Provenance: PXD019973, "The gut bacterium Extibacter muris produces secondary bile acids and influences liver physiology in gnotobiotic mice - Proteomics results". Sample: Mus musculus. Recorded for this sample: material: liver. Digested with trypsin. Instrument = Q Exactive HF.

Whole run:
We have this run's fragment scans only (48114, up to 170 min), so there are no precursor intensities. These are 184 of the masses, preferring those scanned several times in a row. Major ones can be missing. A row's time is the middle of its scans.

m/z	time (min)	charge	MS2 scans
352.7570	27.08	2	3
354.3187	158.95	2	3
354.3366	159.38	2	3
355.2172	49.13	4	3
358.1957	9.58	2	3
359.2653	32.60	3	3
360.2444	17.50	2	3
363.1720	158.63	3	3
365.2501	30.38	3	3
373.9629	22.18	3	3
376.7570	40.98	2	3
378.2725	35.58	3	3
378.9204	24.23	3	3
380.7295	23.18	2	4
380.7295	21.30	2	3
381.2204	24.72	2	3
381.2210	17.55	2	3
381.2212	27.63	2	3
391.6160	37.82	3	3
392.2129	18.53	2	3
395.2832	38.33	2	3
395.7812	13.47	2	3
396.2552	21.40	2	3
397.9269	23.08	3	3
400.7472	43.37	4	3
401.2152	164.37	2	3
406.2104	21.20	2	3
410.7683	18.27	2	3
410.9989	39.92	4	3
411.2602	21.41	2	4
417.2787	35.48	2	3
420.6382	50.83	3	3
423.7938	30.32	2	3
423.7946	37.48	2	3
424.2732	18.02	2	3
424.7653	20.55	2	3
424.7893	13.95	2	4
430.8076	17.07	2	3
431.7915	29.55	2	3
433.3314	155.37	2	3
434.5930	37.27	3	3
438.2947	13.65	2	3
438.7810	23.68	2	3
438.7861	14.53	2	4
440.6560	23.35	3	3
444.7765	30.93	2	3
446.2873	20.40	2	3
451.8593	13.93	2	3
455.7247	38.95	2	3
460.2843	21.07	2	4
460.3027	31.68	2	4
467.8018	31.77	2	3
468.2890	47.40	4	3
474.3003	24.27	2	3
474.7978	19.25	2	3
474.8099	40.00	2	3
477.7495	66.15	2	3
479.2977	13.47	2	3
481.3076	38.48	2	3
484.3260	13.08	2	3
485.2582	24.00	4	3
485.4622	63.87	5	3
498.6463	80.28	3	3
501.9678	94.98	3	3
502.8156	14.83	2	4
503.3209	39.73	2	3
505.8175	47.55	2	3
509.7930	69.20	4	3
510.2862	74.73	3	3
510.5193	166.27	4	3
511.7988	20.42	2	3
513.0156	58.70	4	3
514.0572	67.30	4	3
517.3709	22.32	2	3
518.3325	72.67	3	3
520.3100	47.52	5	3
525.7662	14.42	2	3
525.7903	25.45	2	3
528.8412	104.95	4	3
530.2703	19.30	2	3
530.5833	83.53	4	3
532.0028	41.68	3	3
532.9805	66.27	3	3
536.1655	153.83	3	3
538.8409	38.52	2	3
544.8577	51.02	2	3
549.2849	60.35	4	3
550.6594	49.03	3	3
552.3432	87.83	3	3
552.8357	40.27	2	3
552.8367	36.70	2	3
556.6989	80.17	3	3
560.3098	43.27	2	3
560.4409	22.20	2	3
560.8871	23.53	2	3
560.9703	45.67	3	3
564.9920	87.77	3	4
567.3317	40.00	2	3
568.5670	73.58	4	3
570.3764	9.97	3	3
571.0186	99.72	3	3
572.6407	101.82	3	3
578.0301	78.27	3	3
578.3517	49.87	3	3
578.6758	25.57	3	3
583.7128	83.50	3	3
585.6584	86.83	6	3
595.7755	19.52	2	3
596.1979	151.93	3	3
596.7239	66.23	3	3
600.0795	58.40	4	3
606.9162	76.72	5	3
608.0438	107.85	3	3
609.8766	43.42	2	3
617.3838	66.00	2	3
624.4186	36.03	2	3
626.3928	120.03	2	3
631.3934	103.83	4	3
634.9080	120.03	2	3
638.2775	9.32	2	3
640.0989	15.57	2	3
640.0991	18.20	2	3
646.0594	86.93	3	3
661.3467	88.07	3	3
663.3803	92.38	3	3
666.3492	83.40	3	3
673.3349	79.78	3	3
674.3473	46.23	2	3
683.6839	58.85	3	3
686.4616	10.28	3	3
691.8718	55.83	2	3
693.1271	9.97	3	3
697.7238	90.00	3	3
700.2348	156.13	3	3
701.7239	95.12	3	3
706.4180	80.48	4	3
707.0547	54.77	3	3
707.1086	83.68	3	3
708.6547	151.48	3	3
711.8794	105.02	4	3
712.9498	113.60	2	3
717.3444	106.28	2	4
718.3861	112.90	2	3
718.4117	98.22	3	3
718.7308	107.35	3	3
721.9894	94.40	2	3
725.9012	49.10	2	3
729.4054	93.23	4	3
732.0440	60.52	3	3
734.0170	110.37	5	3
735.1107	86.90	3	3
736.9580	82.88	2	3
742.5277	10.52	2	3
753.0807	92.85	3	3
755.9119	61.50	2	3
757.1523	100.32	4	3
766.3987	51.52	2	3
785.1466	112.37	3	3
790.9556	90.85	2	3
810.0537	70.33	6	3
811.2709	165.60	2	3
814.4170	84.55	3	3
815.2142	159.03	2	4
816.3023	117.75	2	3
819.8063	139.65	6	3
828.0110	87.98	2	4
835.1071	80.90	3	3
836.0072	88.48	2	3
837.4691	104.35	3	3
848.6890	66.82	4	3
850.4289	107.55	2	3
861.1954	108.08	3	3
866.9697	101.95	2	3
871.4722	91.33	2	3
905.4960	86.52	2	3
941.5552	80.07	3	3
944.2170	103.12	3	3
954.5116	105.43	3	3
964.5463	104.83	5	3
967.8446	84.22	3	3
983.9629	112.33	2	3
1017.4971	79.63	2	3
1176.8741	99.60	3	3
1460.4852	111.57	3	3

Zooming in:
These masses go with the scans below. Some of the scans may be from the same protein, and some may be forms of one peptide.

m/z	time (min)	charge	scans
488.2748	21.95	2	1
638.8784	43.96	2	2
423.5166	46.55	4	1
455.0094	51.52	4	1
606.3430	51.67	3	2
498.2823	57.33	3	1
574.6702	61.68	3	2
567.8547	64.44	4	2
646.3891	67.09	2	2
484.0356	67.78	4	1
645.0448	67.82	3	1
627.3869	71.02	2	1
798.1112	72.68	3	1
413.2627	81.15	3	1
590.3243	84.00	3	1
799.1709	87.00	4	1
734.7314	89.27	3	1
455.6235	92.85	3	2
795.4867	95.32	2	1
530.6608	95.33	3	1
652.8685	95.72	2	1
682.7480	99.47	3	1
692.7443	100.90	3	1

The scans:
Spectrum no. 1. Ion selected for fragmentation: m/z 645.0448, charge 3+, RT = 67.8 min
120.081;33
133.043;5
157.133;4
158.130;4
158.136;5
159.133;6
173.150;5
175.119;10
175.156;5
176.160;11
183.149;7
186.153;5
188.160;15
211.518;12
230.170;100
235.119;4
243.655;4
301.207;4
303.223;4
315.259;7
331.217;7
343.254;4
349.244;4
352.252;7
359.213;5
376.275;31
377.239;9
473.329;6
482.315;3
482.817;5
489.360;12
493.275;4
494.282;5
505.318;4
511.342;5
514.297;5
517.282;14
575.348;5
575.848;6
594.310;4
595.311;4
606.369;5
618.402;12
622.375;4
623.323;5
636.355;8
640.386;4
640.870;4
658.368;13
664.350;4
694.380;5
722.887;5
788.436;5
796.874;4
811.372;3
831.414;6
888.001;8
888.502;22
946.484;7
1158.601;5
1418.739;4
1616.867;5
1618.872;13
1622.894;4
Identified fragments: [(376.28, "y1"), (489.36, "y2"), (618.40, "y3"), (606.37, "y6++"), (331.22, "b1"), (494.28, "b2"), (658.37, "b7++"), (722.89, "b8++"), (303.22, "a1"), (230.17, "intact tag")]
Peptide: [TMT6plex]-TYVEK[TMT6plex]VDELK[TMT6plex] + a sodium ion in place of a proton (+21.982 Da) (site open)
Assignment confidence: very likely, 90%
Next best: none

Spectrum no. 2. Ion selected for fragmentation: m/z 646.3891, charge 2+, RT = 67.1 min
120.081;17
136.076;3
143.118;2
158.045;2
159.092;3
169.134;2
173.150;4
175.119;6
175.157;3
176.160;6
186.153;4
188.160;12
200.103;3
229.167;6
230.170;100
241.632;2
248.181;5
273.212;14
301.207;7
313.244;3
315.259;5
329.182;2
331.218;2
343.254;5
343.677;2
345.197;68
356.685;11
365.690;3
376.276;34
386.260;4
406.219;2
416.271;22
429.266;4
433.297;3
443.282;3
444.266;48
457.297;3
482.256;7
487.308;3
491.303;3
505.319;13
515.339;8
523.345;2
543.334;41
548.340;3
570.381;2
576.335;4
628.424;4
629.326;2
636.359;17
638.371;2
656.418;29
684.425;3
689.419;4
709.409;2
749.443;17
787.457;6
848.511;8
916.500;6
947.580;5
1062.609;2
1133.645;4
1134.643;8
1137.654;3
Identified fragments: [(376.28, "y1"), (505.32, "y2"), (636.36, "y3"), (749.44, "y4"), (848.51, "y5"), (947.58, "y6"), (345.20, "b1"), (444.27, "b2"), (543.33, "b3"), (656.42, "b4"), (787.46, "b5"), (916.50, "b6"), (487.31, "y2-H2O"), (416.27, "a2"), (515.34, "a3"), (628.42, "a4"), (230.17, "intact tag")]
Peptide: [TMT6plex]-DVVLMEK[TMT6plex]
Assignment confidence: near certain, 99%
Next best: none

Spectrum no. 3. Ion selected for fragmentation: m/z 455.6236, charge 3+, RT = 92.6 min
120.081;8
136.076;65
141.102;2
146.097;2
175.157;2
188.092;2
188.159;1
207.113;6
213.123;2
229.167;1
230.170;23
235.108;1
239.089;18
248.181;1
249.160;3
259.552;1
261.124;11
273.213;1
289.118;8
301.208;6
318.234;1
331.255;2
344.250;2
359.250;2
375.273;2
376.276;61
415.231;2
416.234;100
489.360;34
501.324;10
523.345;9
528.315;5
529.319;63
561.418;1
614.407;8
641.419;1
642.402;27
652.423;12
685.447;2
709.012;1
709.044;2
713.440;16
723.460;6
Identified fragments: [(376.28, "y1"), (489.36, "y2"), (652.42, "y3"), (723.46, "y4"), (301.21, "b1"), (416.23, "b2"), (529.32, "b3"), (642.40, "b4"), (713.44, "b5"), (359.25, "y1-NH3"), (273.21, "a1"), (501.32, "a3"), (614.41, "a4"), (685.45, "a5"), (207.11, "int AY-CO"), (235.11, "int AY"), (136.08, "Imm-Y"), (230.17, "intact tag")]
Peptide: [TMT6plex]-ADLIAYLK[TMT6plex]
Assignment confidence: near certain, 99%
Next best: none

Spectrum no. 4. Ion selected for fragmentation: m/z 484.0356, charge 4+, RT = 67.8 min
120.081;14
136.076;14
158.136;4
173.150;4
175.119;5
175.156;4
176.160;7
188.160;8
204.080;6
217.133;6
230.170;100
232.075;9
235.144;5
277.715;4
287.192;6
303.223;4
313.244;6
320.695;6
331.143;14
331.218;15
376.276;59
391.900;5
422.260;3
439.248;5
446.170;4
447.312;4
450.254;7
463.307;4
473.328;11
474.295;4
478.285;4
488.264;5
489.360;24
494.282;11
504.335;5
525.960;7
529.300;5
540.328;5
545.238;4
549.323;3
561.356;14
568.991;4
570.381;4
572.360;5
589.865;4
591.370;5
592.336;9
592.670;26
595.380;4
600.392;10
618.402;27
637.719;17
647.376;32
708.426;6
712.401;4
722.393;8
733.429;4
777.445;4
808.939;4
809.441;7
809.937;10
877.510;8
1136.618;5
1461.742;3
The same neutral mass as scan 1, in a different charge state and at about the same time. A modification may sit on another residue here, which would move the fragments between the two sites. Recurring here: scan 1's b1, b2, y1 and y2.
Identified fragments: [(376.28, "y1"), (489.36, "y2"), (320.70, "y3++"), (331.22, "b1"), (494.28, "b2"), (722.39, "b4"), (540.33, "b5++"), (589.87, "b6++"), (647.38, "b7++"), (303.22, "a1"), (572.36, "int K[TMT6plex]VD"), (136.08, "Imm-Y"), (230.17, "intact tag")]
Peptide: [TMT6plex]-TYVEK[TMT6plex]VDELK[TMT6plex] + a sodium ion in place of a proton (+21.982 Da) (site open)
Assignment confidence: very likely, 90%
Next best: none

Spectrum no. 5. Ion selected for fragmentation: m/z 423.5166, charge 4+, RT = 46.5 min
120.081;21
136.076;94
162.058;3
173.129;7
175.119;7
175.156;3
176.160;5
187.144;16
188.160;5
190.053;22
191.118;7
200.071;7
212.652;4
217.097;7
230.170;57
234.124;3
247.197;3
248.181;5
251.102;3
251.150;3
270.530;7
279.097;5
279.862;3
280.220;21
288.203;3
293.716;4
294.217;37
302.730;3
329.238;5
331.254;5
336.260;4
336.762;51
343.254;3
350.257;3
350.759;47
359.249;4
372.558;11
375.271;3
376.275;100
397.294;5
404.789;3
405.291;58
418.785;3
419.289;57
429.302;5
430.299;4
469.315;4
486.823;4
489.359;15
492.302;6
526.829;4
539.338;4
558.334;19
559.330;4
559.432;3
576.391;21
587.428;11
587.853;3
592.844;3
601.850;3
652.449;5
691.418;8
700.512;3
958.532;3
Identified fragments: [(376.28, "y1"), (489.36, "y2"), (576.39, "y3"), (691.42, "y4"), (587.43, "b1"), (294.22, "b1++"), (700.51, "b2"), (350.76, "b2++"), (419.29, "b3++"), (279.86, "b3+++"), (558.33, "b5++"), (372.56, "b5+++"), (601.85, "b6++"), (359.25, "y1-NH3"), (492.30, "b4-NH3++"), (592.84, "b6-H2O++"), (559.43, "a1"), (251.10, "int YD-CO"), (251.15, "int IH"), (279.10, "int YD"), (136.08, "Imm-Y"), (230.17, "intact tag")]
Peptide: [TMT6plex]-K[TMT6plex]IHYDSIK[TMT6plex]
Assignment confidence: near certain, 99%
Next best: none

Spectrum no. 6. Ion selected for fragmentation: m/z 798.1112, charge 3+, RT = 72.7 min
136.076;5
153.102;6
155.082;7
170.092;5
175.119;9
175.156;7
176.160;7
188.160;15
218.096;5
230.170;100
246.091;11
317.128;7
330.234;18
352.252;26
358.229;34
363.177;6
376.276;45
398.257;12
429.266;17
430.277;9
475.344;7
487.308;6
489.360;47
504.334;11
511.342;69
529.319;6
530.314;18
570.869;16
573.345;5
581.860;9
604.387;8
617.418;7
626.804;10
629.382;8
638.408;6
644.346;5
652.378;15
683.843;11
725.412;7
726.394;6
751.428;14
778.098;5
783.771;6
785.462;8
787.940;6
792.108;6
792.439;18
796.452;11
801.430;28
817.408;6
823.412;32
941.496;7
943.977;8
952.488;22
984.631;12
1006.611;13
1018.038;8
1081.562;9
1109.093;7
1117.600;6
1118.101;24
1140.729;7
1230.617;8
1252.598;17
Identified fragments: [(376.28, "y1"), (489.36, "y2"), (604.39, "y3"), (984.63, "y7"), (1140.73, "y8"), (570.87, "y8++"), (796.45, "y12++"), (358.23, "b1"), (429.27, "b2"), (530.31, "b3"), (629.38, "b4"), (801.43, "b6"), (1252.60, "b10"), (952.49, "b16++"), (787.94, "y12-NH3++"), (943.98, "b16-NH3++"), (330.23, "a1"), (792.11, "prec-H2O+++"), (792.44, "prec-NH3+++"), (230.17, "intact tag")]
Peptide: [TMT6plex]-QATVGDVNTDRPGLLDLK[TMT6plex] and a sodium ion in place of a proton (+21.982 Da), position not fixed by the fragments
Assignment confidence: very likely, 90%
Next best: none

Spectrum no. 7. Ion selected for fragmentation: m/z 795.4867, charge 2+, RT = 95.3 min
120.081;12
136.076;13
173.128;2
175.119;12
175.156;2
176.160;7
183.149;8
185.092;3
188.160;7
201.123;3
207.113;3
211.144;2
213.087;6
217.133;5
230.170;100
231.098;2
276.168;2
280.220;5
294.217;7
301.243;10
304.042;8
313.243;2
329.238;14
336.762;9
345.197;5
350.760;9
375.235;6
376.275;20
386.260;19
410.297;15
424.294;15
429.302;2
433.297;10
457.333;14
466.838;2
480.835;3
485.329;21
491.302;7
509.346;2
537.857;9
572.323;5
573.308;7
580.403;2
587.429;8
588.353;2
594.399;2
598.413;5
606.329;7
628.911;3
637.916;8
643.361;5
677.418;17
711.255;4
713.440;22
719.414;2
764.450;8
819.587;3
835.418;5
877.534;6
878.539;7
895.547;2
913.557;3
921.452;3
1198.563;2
Identified fragments: [(376.28, "y1"), (433.30, "y2"), (677.42, "y4"), (764.45, "y5"), (877.53, "y6"), (329.24, "b1"), (386.26, "b2"), (485.33, "b3"), (598.41, "b4"), (713.44, "b5"), (913.56, "b7"), (580.40, "b4-H2O"), (895.55, "b7-H2O"), (301.24, "a1"), (457.33, "a3"), (120.08, "Imm-F"), (230.17, "intact tag"), (878.54, "y6 iso1")]
Peptide: [TMT6plex]-VGVIDLSPFGK[TMT6plex]
Assignment confidence: near certain, 99%
Next best: none

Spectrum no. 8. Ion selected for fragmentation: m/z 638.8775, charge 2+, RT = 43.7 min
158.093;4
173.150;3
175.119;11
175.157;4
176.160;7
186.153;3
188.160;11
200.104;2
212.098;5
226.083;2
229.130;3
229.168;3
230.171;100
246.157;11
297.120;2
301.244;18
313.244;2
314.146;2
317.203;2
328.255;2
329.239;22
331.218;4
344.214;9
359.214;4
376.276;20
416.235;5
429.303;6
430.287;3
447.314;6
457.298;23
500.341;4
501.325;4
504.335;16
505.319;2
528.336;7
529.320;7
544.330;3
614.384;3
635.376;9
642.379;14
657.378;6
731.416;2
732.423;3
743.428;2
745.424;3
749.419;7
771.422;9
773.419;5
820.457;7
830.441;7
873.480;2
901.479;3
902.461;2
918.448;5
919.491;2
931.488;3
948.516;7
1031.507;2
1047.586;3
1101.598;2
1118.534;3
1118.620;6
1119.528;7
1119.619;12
Identified fragments: [(376.28, "y1"), (447.31, "y2"), (504.34, "y3"), (635.38, "y4"), (749.42, "y5"), (820.46, "y6"), (948.52, "y7"), (329.24, "b1"), (457.30, "b2"), (528.34, "b3"), (642.38, "b4"), (773.42, "b5"), (830.44, "b6"), (901.48, "b7"), (430.29, "y2-NH3"), (931.49, "y7-NH3"), (301.24, "a1"), (429.30, "a2"), (500.34, "a3"), (614.38, "a4"), (745.42, "a5"), (873.48, "a7"), (314.15, "int QAN"), (230.17, "intact tag")]
Peptide: [TMT6plex]-VQANMGAK[TMT6plex]
Assignment confidence: near certain, 99%
Next best: none

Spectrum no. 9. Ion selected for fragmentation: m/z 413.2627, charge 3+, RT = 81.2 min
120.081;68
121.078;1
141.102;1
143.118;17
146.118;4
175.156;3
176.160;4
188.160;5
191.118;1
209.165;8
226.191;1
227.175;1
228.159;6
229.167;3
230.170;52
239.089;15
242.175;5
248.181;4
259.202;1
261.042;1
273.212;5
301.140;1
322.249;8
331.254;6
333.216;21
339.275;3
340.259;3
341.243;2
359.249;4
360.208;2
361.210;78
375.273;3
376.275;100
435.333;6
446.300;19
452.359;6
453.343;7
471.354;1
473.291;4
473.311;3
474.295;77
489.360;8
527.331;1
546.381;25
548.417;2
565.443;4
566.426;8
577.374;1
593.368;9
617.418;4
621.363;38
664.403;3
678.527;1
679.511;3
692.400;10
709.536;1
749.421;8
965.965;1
Identified fragments: [(376.28, "y1"), (489.36, "y2"), (546.38, "y3"), (617.42, "y4"), (361.21, "b1"), (474.30, "b2"), (621.36, "b3"), (692.40, "b4"), (749.42, "b5"), (359.25, "y1-NH3"), (333.22, "a1"), (446.30, "a2"), (593.37, "a3"), (664.40, "a4"), (120.08, "Imm-F"), (230.17, "intact tag")]
Peptide: [TMT6plex]-MIFAGIK[TMT6plex]
Assignment confidence: near certain, 99%
Next best: none

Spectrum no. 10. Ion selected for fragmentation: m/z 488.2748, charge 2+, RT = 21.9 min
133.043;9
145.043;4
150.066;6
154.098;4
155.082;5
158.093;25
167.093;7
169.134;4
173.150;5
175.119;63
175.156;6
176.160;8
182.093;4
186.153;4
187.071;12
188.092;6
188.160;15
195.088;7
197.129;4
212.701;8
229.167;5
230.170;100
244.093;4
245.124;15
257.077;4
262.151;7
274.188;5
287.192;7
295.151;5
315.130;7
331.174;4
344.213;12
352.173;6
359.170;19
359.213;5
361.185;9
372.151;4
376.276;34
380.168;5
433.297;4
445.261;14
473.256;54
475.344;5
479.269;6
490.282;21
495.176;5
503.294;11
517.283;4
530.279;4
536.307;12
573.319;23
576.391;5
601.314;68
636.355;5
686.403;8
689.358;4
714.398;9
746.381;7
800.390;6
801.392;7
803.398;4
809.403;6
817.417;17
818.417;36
Identified fragments: [(175.12, "y1"), (262.15, "y2"), (503.29, "y4"), (689.36, "y6"), (287.19, "b1"), (344.21, "b2"), (473.26, "b3"), (601.31, "b4"), (714.40, "b5"), (158.09, "y1-NH3"), (245.12, "y2-NH3"), (445.26, "a3"), (573.32, "a4"), (686.40, "a5"), (479.27, "prec-H2O++"), (315.13, "int GEQ"), (230.17, "intact tag")]
Peptide: [TMT6plex]-GGEQISR
Assignment confidence: near certain, 99%
Next best: none

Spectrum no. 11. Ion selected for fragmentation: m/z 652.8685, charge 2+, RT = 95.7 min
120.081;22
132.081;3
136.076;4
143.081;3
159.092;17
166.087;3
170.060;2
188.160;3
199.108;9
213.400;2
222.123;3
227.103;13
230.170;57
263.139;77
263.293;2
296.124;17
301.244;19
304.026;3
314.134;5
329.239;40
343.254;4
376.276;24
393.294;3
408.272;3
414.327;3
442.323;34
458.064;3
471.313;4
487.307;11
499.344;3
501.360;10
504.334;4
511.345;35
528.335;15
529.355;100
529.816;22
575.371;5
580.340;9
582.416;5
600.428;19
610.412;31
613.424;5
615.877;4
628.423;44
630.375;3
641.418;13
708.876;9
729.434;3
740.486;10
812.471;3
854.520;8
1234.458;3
Identified fragments: [(166.09, "y1"), (263.14, "y2"), (329.24, "b1"), (442.32, "b2"), (529.36, "b3"), (628.42, "b4"), (854.52, "b6"), (511.35, "b3-H2O"), (610.41, "b4-H2O"), (301.24, "a1"), (414.33, "a2"), (501.36, "a3"), (600.43, "a4"), (199.11, "int TP"), (227.10, "int PE"), (296.12, "int PES-H2O"), (314.13, "int PES"), (120.08, "Imm-F"), (230.17, "intact tag")]
Peptide: [TMT6plex]-VLSVPESTPF
Assignment confidence: near certain, 99%
Next best: none

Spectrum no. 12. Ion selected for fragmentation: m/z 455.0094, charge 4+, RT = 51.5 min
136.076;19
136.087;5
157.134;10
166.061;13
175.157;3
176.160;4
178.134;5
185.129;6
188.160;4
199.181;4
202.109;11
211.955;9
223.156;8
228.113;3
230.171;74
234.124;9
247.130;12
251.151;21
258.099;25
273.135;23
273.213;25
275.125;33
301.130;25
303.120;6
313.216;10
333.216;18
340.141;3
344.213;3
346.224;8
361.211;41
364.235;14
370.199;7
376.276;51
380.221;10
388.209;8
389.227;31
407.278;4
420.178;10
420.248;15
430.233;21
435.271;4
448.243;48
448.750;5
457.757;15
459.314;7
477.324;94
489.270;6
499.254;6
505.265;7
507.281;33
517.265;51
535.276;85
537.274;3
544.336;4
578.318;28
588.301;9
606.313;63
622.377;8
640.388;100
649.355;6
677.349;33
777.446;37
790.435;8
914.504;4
Identified fragments: [(376.28, "y1"), (477.32, "y2"), (640.39, "y3"), (777.45, "y4"), (389.23, "y4++"), (914.50, "y5"), (457.76, "y5++"), (361.21, "b1"), (448.24, "b2"), (535.28, "b3"), (606.31, "b4"), (677.35, "b5"), (790.44, "b6"), (459.31, "y2-H2O"), (622.38, "y3-H2O"), (380.22, "y4-H2O++"), (448.75, "y5-H2O++"), (430.23, "b2-H2O"), (517.27, "b3-H2O"), (588.30, "b4-H2O"), (333.22, "a1"), (420.25, "a2"), (507.28, "a3"), (578.32, "a4"), (649.36, "a5"), (157.13, "int AL-CO"), (185.13, "int AL"), (223.16, "int IH-CO"), (247.13, "int HH-CO"), (251.15, "int IH"), (273.14, "int HY-CO"), (275.13, "int HH"), (301.13, "int HY"), (364.24, "int LIH"), (388.21, "int IHH"), (435.27, "int ALIH"), (136.08, "Imm-Y"), (230.17, "intact tag")]
Peptide: [TMT6plex]-MSSAALIHHYTK[TMT6plex]
Assignment confidence: near certain, 99%
Next best: none

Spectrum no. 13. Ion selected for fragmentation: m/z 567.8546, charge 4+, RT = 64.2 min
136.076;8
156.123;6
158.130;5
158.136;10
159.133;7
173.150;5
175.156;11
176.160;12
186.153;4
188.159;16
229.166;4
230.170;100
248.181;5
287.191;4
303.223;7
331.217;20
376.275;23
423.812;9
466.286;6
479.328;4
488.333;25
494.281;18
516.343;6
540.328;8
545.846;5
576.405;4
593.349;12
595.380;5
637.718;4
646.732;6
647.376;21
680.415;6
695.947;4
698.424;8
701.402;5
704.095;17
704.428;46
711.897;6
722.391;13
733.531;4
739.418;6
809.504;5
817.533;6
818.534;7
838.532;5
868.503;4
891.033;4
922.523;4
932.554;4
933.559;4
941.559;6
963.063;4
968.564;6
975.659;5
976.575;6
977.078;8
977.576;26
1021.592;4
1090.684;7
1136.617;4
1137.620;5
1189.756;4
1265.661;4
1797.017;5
Relative to scan 4, this peptide measures about 335.28 Da heavier. Recurring here: that scan's b1, b2, b4, b5++, b7++ and y1. Moved by the same mass, divided by the ion's charge: scan 4's y3++ to 488.33 (y4++ here).
Identified fragments: [(376.28, "y1"), (733.53, "y2"), (423.81, "y3++"), (975.66, "y4"), (488.33, "y4++"), (1090.68, "y5"), (545.85, "y5++"), (1189.76, "y6"), (595.38, "y6++"), (516.34, "y7+++"), (838.53, "y8++"), (646.73, "y10+++"), (331.22, "b1"), (494.28, "b2"), (593.35, "b3"), (722.39, "b4"), (540.33, "b5++"), (647.38, "b7++"), (711.90, "b8++"), (479.33, "y4-H2O++"), (303.22, "a1"), (466.29, "a2"), (701.40, "int EK[TMT6plex]VD"), (136.08, "Imm-Y"), (230.17, "intact tag")]
Peptide: [TMT6plex]-TYVEK[TMT6plex]VDELK[TMT6plex]K[TMT6plex]
Assignment confidence: near certain, 99%
Next best: none

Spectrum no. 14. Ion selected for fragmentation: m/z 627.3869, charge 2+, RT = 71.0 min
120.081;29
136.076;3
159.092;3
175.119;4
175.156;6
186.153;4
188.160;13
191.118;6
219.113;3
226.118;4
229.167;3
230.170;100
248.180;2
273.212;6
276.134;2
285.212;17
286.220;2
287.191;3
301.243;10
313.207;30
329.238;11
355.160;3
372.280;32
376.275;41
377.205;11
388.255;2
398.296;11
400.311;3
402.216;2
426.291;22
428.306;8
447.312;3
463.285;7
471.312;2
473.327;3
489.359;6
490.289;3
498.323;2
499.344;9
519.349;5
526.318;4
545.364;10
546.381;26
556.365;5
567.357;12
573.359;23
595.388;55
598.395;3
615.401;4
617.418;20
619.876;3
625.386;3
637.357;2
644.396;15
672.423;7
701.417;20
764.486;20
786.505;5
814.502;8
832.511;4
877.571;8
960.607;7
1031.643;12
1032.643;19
Compared with scan 9, this peptide measures about 15.99 Da heavier. The peaks in common include that scan's y1, y2, y3 and y4. Shifted by that mass: that scan's b1 to 377.21, b2 to 490.29, b3 to 637.36.
Identified fragments: [(376.28, "y1"), (489.36, "y2"), (546.38, "y3"), (617.42, "y4"), (764.49, "y5"), (877.57, "y6"), (377.21, "b1"), (490.29, "b2"), (637.36, "b3"), (426.29, "b2-CH4SO"), (573.36, "b3-CH4SO"), (644.40, "b4-CH4SO"), (701.42, "b5-CH4SO"), (814.50, "b6-CH4SO"), (595.39, "prec-CH4SO++"), (276.13, "int FAG"), (120.08, "Imm-F"), (230.17, "intact tag")]
Peptide: [TMT6plex]-M[Oxidation]IFAGIK[TMT6plex]
Assignment confidence: near certain, 99%
Next best: none

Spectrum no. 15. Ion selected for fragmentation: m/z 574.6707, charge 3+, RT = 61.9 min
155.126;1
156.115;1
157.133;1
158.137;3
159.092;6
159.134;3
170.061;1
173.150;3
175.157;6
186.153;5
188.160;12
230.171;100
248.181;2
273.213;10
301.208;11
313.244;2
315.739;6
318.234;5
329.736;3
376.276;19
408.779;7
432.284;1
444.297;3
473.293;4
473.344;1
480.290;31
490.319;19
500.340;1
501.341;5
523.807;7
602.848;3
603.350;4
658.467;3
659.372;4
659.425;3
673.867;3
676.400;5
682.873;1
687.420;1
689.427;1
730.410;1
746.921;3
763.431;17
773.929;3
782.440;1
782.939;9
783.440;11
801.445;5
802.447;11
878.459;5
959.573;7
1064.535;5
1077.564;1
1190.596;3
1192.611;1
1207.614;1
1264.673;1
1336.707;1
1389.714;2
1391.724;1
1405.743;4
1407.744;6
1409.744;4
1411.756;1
Identified fragments: [(376.28, "y1"), (490.32, "y2"), (676.40, "y3"), (763.43, "y4"), (878.46, "y5"), (1064.54, "y6"), (301.21, "b1"), (658.47, "b2"), (329.74, "b2++"), (959.57, "b4"), (480.29, "b4++"), (523.81, "b5++"), (673.87, "b7++"), (473.29, "y2-NH3"), (659.37, "y3-NH3"), (273.21, "a1"), (159.09, "Imm-W"), (230.17, "intact tag")]
Peptide: [TMT6plex]-AK[TMT6plex]WDSWNK[TMT6plex]
Assignment confidence: near certain, 99%
Next best: none

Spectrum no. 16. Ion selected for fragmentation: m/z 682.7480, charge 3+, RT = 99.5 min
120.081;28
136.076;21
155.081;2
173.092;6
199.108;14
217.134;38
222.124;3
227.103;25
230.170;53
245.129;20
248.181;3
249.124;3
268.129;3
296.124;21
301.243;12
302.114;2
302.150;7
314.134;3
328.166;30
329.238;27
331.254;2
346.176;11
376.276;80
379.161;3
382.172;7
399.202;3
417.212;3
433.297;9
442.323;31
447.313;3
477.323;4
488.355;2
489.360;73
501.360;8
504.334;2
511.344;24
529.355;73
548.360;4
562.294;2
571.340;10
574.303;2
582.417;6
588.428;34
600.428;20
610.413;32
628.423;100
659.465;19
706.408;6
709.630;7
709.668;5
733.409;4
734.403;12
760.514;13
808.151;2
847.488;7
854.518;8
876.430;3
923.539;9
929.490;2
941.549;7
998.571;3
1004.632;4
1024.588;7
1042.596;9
Relative to scan 11, this peptide measures about 741.50 Da heavier. Shared peaks include scan 11's b1, b2, b3, b4 and b6. Shifted by that mass: scan 11's y2 to 1004.63 (y7 here).
Identified fragments: [(376.28, "y1"), (489.36, "y2"), (588.43, "y3"), (659.47, "y4"), (760.51, "y5"), (1004.63, "y7"), (329.24, "b1"), (442.32, "b2"), (529.36, "b3"), (628.42, "b4"), (854.52, "b6"), (941.55, "b7"), (1042.60, "b8"), (511.34, "b3-H2O"), (610.41, "b4-H2O"), (923.54, "b7-H2O"), (1024.59, "b8-H2O"), (301.24, "a1"), (501.36, "a3"), (600.43, "a4"), (155.08, "int TA-H2O"), (173.09, "int TA"), (199.11, "int TP"), (217.13, "int PF-CO"), (227.10, "int PE"), (245.13, "int PF"), (249.12, "int FT"), (296.12, "int PES-H2O"), (314.13, "int PES"), (328.17, "int TPF-H2O"), (346.18, "int TPF"), (417.21, "int PFTA"), (120.08, "Imm-F"), (230.17, "intact tag")]
Peptide: [TMT6plex]-VLSVPESTPFTAVLK[TMT6plex]
Assignment confidence: near certain, 99%
Next best: none

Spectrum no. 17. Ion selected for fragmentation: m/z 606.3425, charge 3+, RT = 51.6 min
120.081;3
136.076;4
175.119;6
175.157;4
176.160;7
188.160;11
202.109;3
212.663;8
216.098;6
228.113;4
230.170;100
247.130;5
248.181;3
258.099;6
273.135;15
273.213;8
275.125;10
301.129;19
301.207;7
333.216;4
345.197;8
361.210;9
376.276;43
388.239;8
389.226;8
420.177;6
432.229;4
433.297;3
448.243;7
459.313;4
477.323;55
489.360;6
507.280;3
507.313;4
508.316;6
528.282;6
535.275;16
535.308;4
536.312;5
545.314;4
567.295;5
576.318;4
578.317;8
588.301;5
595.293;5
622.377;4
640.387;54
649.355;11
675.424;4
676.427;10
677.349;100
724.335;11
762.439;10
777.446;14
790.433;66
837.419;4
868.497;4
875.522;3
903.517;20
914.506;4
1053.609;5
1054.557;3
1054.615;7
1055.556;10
The same neutral mass as scan 12, at another charge and at about the same time. Shared peaks include that scan's b5, b6, y1, y2, y3, y4, y4++ and y5.
Identified fragments: [(376.28, "y1"), (477.32, "y2"), (640.39, "y3"), (777.45, "y4"), (389.23, "y4++"), (914.51, "y5"), (361.21, "b1"), (448.24, "b2"), (535.28, "b3"), (677.35, "b5"), (790.43, "b6"), (903.52, "b7"), (459.31, "y2-H2O"), (622.38, "y3-H2O"), (588.30, "b4-H2O"), (333.22, "a1"), (507.28, "a3"), (649.36, "a5"), (762.44, "a6"), (875.52, "a7"), (247.13, "int HH-CO"), (273.14, "int HY-CO"), (275.13, "int HH"), (301.13, "int HY"), (136.08, "Imm-Y"), (230.17, "intact tag")]
Peptide: [TMT6plex]-MSSAALIHHYTK[TMT6plex]
Assignment confidence: near certain, 99%
Next best: none

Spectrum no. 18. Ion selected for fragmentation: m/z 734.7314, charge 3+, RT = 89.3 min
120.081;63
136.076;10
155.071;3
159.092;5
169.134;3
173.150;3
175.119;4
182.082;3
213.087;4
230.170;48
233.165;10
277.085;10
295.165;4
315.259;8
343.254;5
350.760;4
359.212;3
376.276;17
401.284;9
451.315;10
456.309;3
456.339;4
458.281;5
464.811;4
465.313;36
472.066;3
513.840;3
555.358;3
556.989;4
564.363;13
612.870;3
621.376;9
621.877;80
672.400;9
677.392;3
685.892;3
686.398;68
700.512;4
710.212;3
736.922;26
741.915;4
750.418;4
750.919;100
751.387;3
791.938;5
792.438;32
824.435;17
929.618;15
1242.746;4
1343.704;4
Identified fragments: [(182.08, "y1"), (295.17, "y2"), (343.25, "b1"), (700.51, "b2"), (350.76, "b2++"), (401.28, "b3++"), (929.62, "b4"), (465.31, "b4++"), (513.84, "b5++"), (564.36, "b6++"), (1242.75, "b7"), (621.88, "b7++"), (686.40, "b8++"), (750.92, "b9++"), (824.44, "b10++"), (456.31, "b4-H2O++"), (555.36, "b6-H2O++"), (612.87, "b7-H2O++"), (677.39, "b8-H2O++"), (741.92, "b9-H2O++"), (315.26, "a1"), (277.09, "int EM[Oxidation]"), (120.08, "Imm-F"), (136.08, "Imm-Y"), (230.17, "intact tag")]
Peptide: [TMT6plex]-LK[TMT6plex]TQPTDEEM[Oxidation]LFIY
Assignment confidence: near certain, 99%
Next best: none

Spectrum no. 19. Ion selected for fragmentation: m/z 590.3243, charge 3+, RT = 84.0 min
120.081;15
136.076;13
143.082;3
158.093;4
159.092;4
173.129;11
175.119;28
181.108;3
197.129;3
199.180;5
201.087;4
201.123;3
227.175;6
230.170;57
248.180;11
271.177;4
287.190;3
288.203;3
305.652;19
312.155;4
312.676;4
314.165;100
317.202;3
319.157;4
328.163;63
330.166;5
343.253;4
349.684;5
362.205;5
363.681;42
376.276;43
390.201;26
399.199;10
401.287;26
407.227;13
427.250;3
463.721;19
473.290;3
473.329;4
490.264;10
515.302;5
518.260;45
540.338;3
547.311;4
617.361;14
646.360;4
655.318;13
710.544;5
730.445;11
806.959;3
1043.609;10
Identified fragments: [(175.12, "y1"), (288.20, "y2"), (401.29, "y3"), (617.36, "y5"), (730.45, "y6"), (1043.61, "y9"), (390.20, "b1"), (518.26, "b2"), (655.32, "b3"), (328.16, "b3++"), (363.68, "b4++"), (399.20, "b5++"), (463.72, "b6++"), (158.09, "y1-NH3"), (271.18, "y2-NH3"), (319.16, "b3-H2O++"), (362.21, "a1"), (490.26, "a2"), (143.08, "int AA"), (199.18, "int II-CO"), (201.09, "int AE"), (227.18, "int II"), (312.16, "int ITD-H2O"), (330.17, "int ITD"), (230.17, "intact tag")]
Peptide: [TMT6plex]-C[Carbamidomethyl]QHAAEIITDLLR
Assignment confidence: near certain, 99%
Next best: none

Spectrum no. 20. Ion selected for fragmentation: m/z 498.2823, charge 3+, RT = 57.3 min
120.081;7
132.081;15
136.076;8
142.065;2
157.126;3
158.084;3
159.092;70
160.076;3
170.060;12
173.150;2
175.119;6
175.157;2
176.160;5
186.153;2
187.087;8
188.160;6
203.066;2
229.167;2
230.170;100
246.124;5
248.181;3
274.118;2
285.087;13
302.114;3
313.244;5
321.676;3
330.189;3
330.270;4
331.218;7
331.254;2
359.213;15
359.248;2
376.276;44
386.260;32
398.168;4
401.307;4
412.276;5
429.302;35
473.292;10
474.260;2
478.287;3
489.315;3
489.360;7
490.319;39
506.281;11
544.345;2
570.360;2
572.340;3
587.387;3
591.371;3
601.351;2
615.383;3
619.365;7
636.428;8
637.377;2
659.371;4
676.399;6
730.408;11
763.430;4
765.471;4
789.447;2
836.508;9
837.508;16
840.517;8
Compared with scan 15, the neutral mass is about 229.17 Da lighter. The peaks in common include that scan's y1, y2, y3 and y4. Shifted by that mass: scan 15's b2 to 429.30, b4 to 730.41.
Identified fragments: [(376.28, "y1"), (490.32, "y2"), (676.40, "y3"), (763.43, "y4"), (429.30, "b2"), (615.38, "b3"), (730.41, "b4"), (359.25, "y1-NH3"), (473.29, "y2-NH3"), (659.37, "y3-NH3"), (330.19, "y3-NH3++"), (412.28, "b2-NH3"), (401.31, "a2"), (587.39, "a3"), (159.09, "Imm-W"), (230.17, "intact tag")]
Peptide: AK[TMT6plex]WDSWNK[TMT6plex]
Assignment confidence: near certain, 99%
Next best: none

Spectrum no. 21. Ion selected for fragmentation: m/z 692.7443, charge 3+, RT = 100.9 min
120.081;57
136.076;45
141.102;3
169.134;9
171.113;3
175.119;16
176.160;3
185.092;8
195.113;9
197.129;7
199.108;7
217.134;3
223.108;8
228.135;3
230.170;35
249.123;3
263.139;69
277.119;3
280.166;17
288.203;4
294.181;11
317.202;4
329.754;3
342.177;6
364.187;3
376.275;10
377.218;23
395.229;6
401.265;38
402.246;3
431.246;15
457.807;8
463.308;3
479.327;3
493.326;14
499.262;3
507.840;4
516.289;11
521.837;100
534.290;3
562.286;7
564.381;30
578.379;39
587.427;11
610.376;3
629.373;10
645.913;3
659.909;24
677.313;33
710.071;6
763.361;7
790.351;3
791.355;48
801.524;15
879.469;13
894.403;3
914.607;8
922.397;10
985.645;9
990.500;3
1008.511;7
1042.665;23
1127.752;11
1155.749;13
Identified fragments: [(263.14, "y2"), (364.19, "y3"), (587.43, "b1"), (801.52, "b3"), (401.27, "b3++"), (914.61, "b4"), (457.81, "b4++"), (985.65, "b5"), (493.33, "b5++"), (1042.67, "b6"), (521.84, "b6++"), (1155.75, "b7"), (578.38, "b7++"), (659.91, "b8++"), (1127.75, "a7"), (169.13, "int PV-CO"), (171.11, "int GI"), (195.11, "int PP"), (197.13, "int PV"), (199.11, "int TP"), (294.18, "int PPV"), (395.23, "int PPVT"), (120.08, "Imm-F"), (136.08, "Imm-Y"), (230.17, "intact tag")]
Peptide: [TMT6plex]-K[TMT6plex]VDIAGIYPPVTTPF
Assignment confidence: near certain, 99%
Next best: none

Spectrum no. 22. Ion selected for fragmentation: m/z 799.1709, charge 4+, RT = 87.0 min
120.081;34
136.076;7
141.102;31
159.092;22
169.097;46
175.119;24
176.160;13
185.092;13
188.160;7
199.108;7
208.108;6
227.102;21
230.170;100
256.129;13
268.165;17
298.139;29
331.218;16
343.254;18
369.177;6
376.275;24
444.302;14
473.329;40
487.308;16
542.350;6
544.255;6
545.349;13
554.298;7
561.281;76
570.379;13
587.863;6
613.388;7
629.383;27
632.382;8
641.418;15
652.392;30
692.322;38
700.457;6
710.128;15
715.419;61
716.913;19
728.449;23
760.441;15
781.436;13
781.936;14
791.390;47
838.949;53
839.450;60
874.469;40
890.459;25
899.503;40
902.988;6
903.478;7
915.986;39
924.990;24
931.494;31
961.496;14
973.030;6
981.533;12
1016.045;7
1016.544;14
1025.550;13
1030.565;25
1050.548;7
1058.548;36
Identified fragments: [(175.12, "y1"), (561.28, "y5"), (692.32, "y6"), (791.39, "y7"), (890.46, "y8"), (961.50, "y9"), (1058.55, "y10"), (331.22, "b1"), (444.30, "b2"), (545.35, "b3"), (632.38, "b4"), (760.44, "b5"), (652.39, "b7++"), (716.91, "b8++"), (781.44, "b9++"), (838.95, "b10++"), (874.47, "b11++"), (924.99, "b12++"), (981.53, "b13++"), (544.26, "y5-NH3"), (915.99, "b12-H2O++"), (1016.05, "b14-H2O++"), (1016.54, "b14-NH3++"), (141.10, "int PA-CO"), (169.10, "int PA"), (185.09, "int SP"), (199.11, "int PT"), (256.13, "int SPA"), (268.17, "int PAV"), (487.31, "int K[TMT6plex]E"), (159.09, "Imm-W"), (230.17, "intact tag"), (781.94, "b9++ iso1"), (839.45, "b10++ iso1")]
Peptide: [TMT6plex]-TITSQWK[TMT6plex]EEDATLSSPAVVMPTMGR
Assignment confidence: near certain, 99%
Next best: none

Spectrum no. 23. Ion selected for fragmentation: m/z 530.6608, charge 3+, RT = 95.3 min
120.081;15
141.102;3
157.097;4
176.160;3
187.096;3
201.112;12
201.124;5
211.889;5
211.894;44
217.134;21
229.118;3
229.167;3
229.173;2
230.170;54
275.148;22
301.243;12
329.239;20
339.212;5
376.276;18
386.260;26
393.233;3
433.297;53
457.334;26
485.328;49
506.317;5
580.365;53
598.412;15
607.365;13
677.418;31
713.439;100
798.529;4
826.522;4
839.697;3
Same neutral mass as scan 7, in a different charge state and at about the same time. The peaks in common include scan 7's b1, b2, b3, b4, b5, y1, y2 and y4.
Identified fragments: [(376.28, "y1"), (433.30, "y2"), (580.37, "y3"), (677.42, "y4"), (339.21, "y4++"), (329.24, "b1"), (386.26, "b2"), (485.33, "b3"), (598.41, "b4"), (713.44, "b5"), (826.52, "b6"), (301.24, "a1"), (457.33, "a3"), (798.53, "a6"), (157.10, "int GV"), (201.12, "int LS"), (229.12, "int ID"), (120.08, "Imm-F"), (230.17, "intact tag")]
Peptide: [TMT6plex]-VGVIDLSPFGK[TMT6plex]
Assignment confidence: near certain, 99%
Next best: none

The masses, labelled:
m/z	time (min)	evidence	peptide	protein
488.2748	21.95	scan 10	[TMT6plex]-GGEQISR	Fubp1
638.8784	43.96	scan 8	[TMT6plex]-VQANMGAK[TMT6plex]	Aldh6a1
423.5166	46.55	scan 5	[TMT6plex]-K[TMT6plex]IHYDSIK[TMT6plex]	Dmgdh
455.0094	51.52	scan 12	[TMT6plex]-MSSAALIHHYTK[TMT6plex]	Hoga1
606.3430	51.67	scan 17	[TMT6plex]-MSSAALIHHYTK[TMT6plex]	Hoga1
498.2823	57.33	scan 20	AK[TMT6plex]WDSWNK[TMT6plex]	Dbi
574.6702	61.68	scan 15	[TMT6plex]-AK[TMT6plex]WDSWNK[TMT6plex]	Dbi
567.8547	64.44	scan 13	[TMT6plex]-TYVEK[TMT6plex]VDELK[TMT6plex]K[TMT6plex]	Dbi
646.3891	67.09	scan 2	[TMT6plex]-DVVLMEK[TMT6plex]	Dmgdh
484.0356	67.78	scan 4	[TMT6plex]-TYVEK[TMT6plex]VDELK[TMT6plex] + a sodium ion in place of a proton (+21.982 Da) (site open)	Dbi
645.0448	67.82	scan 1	[TMT6plex]-TYVEK[TMT6plex]VDELK[TMT6plex] + a sodium ion in place of a proton (+21.982 Da) (site open)	Dbi
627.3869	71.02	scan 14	[TMT6plex]-M[Oxidation]IFAGIK[TMT6plex]	Cycs (or a close relative)
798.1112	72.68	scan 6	[TMT6plex]-QATVGDVNTDRPGLLDLK[TMT6plex] with a sodium ion in place of a proton (+21.982 Da); the site is not settled	Dbi
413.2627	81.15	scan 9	[TMT6plex]-MIFAGIK[TMT6plex]	Cycs (or a close relative)
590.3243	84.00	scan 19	[TMT6plex]-C[Carbamidomethyl]QHAAEIITDLLR	Fubp1
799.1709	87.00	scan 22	[TMT6plex]-TITSQWK[TMT6plex]EEDATLSSPAVVMPTMGR	Aldh6a1
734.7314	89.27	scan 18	[TMT6plex]-LK[TMT6plex]TQPTDEEM[Oxidation]LFIY	Dbi
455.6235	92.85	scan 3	[TMT6plex]-ADLIAYLK[TMT6plex]	Cycs
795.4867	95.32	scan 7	[TMT6plex]-VGVIDLSPFGK[TMT6plex]	Dmgdh
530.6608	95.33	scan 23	[TMT6plex]-VGVIDLSPFGK[TMT6plex]	Dmgdh
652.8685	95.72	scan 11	[TMT6plex]-VLSVPESTPF	Ufm1
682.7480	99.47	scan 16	[TMT6plex]-VLSVPESTPFTAVLK[TMT6plex]	Ufm1
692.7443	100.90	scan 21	[TMT6plex]-K[TMT6plex]VDIAGIYPPVTTPF	Hoga1

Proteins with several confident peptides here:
- Scans 1, 4, 6, 13, 15, 18 and 20: 5 peptides of Acyl-CoA-binding protein (Dbi, P31786). These scans cover residues 16-29, 34-51, 54-61 and 73-83 of its 87 residues.
- Scans 2, 5, 7 and 23: 3 peptides of Dimethylglycine dehydrogenase, mitochondrial (Dmgdh, Q9DBT9). These scans cover residues 68-74, 100-107 and 522-532 of its 869 residues.
- Scans 3, 9 and 14: 2 peptides of Cytochrome c, somatic (Cycs, P62897). These scans cover residues 81-87 and 93-100 of its 105 residues. 1 of the peptides could also come from a close relative.
- Scans 8 and 22: 2 peptides of Methylmalonate-semialdehyde/malonate-semialdehyde dehydrogenase [acylating], mitochondrial (Aldh6a1, Q9EQ20). These scans cover residues 280-287 and 511-535 of its 535 residues.
- Scans 10 and 19: 2 peptides of Far upstream element-binding protein 1 (Fubp1, Q91WJ8). These scans cover residues 115-121 and 328-340 of its 651 residues.
- Scans 11 and 16: 2 peptides of Ubiquitin-fold modifier 1 (Ufm1, P61961). These scans cover residues 20-34 of its 85 residues.
- Scans 12, 17 and 21: 2 peptides of 4-hydroxy-2-oxoglutarate aldolase, mitochondrial (Hoga1, Q9DCU9). These scans cover residues 26-40 and 139-150 of its 321 residues.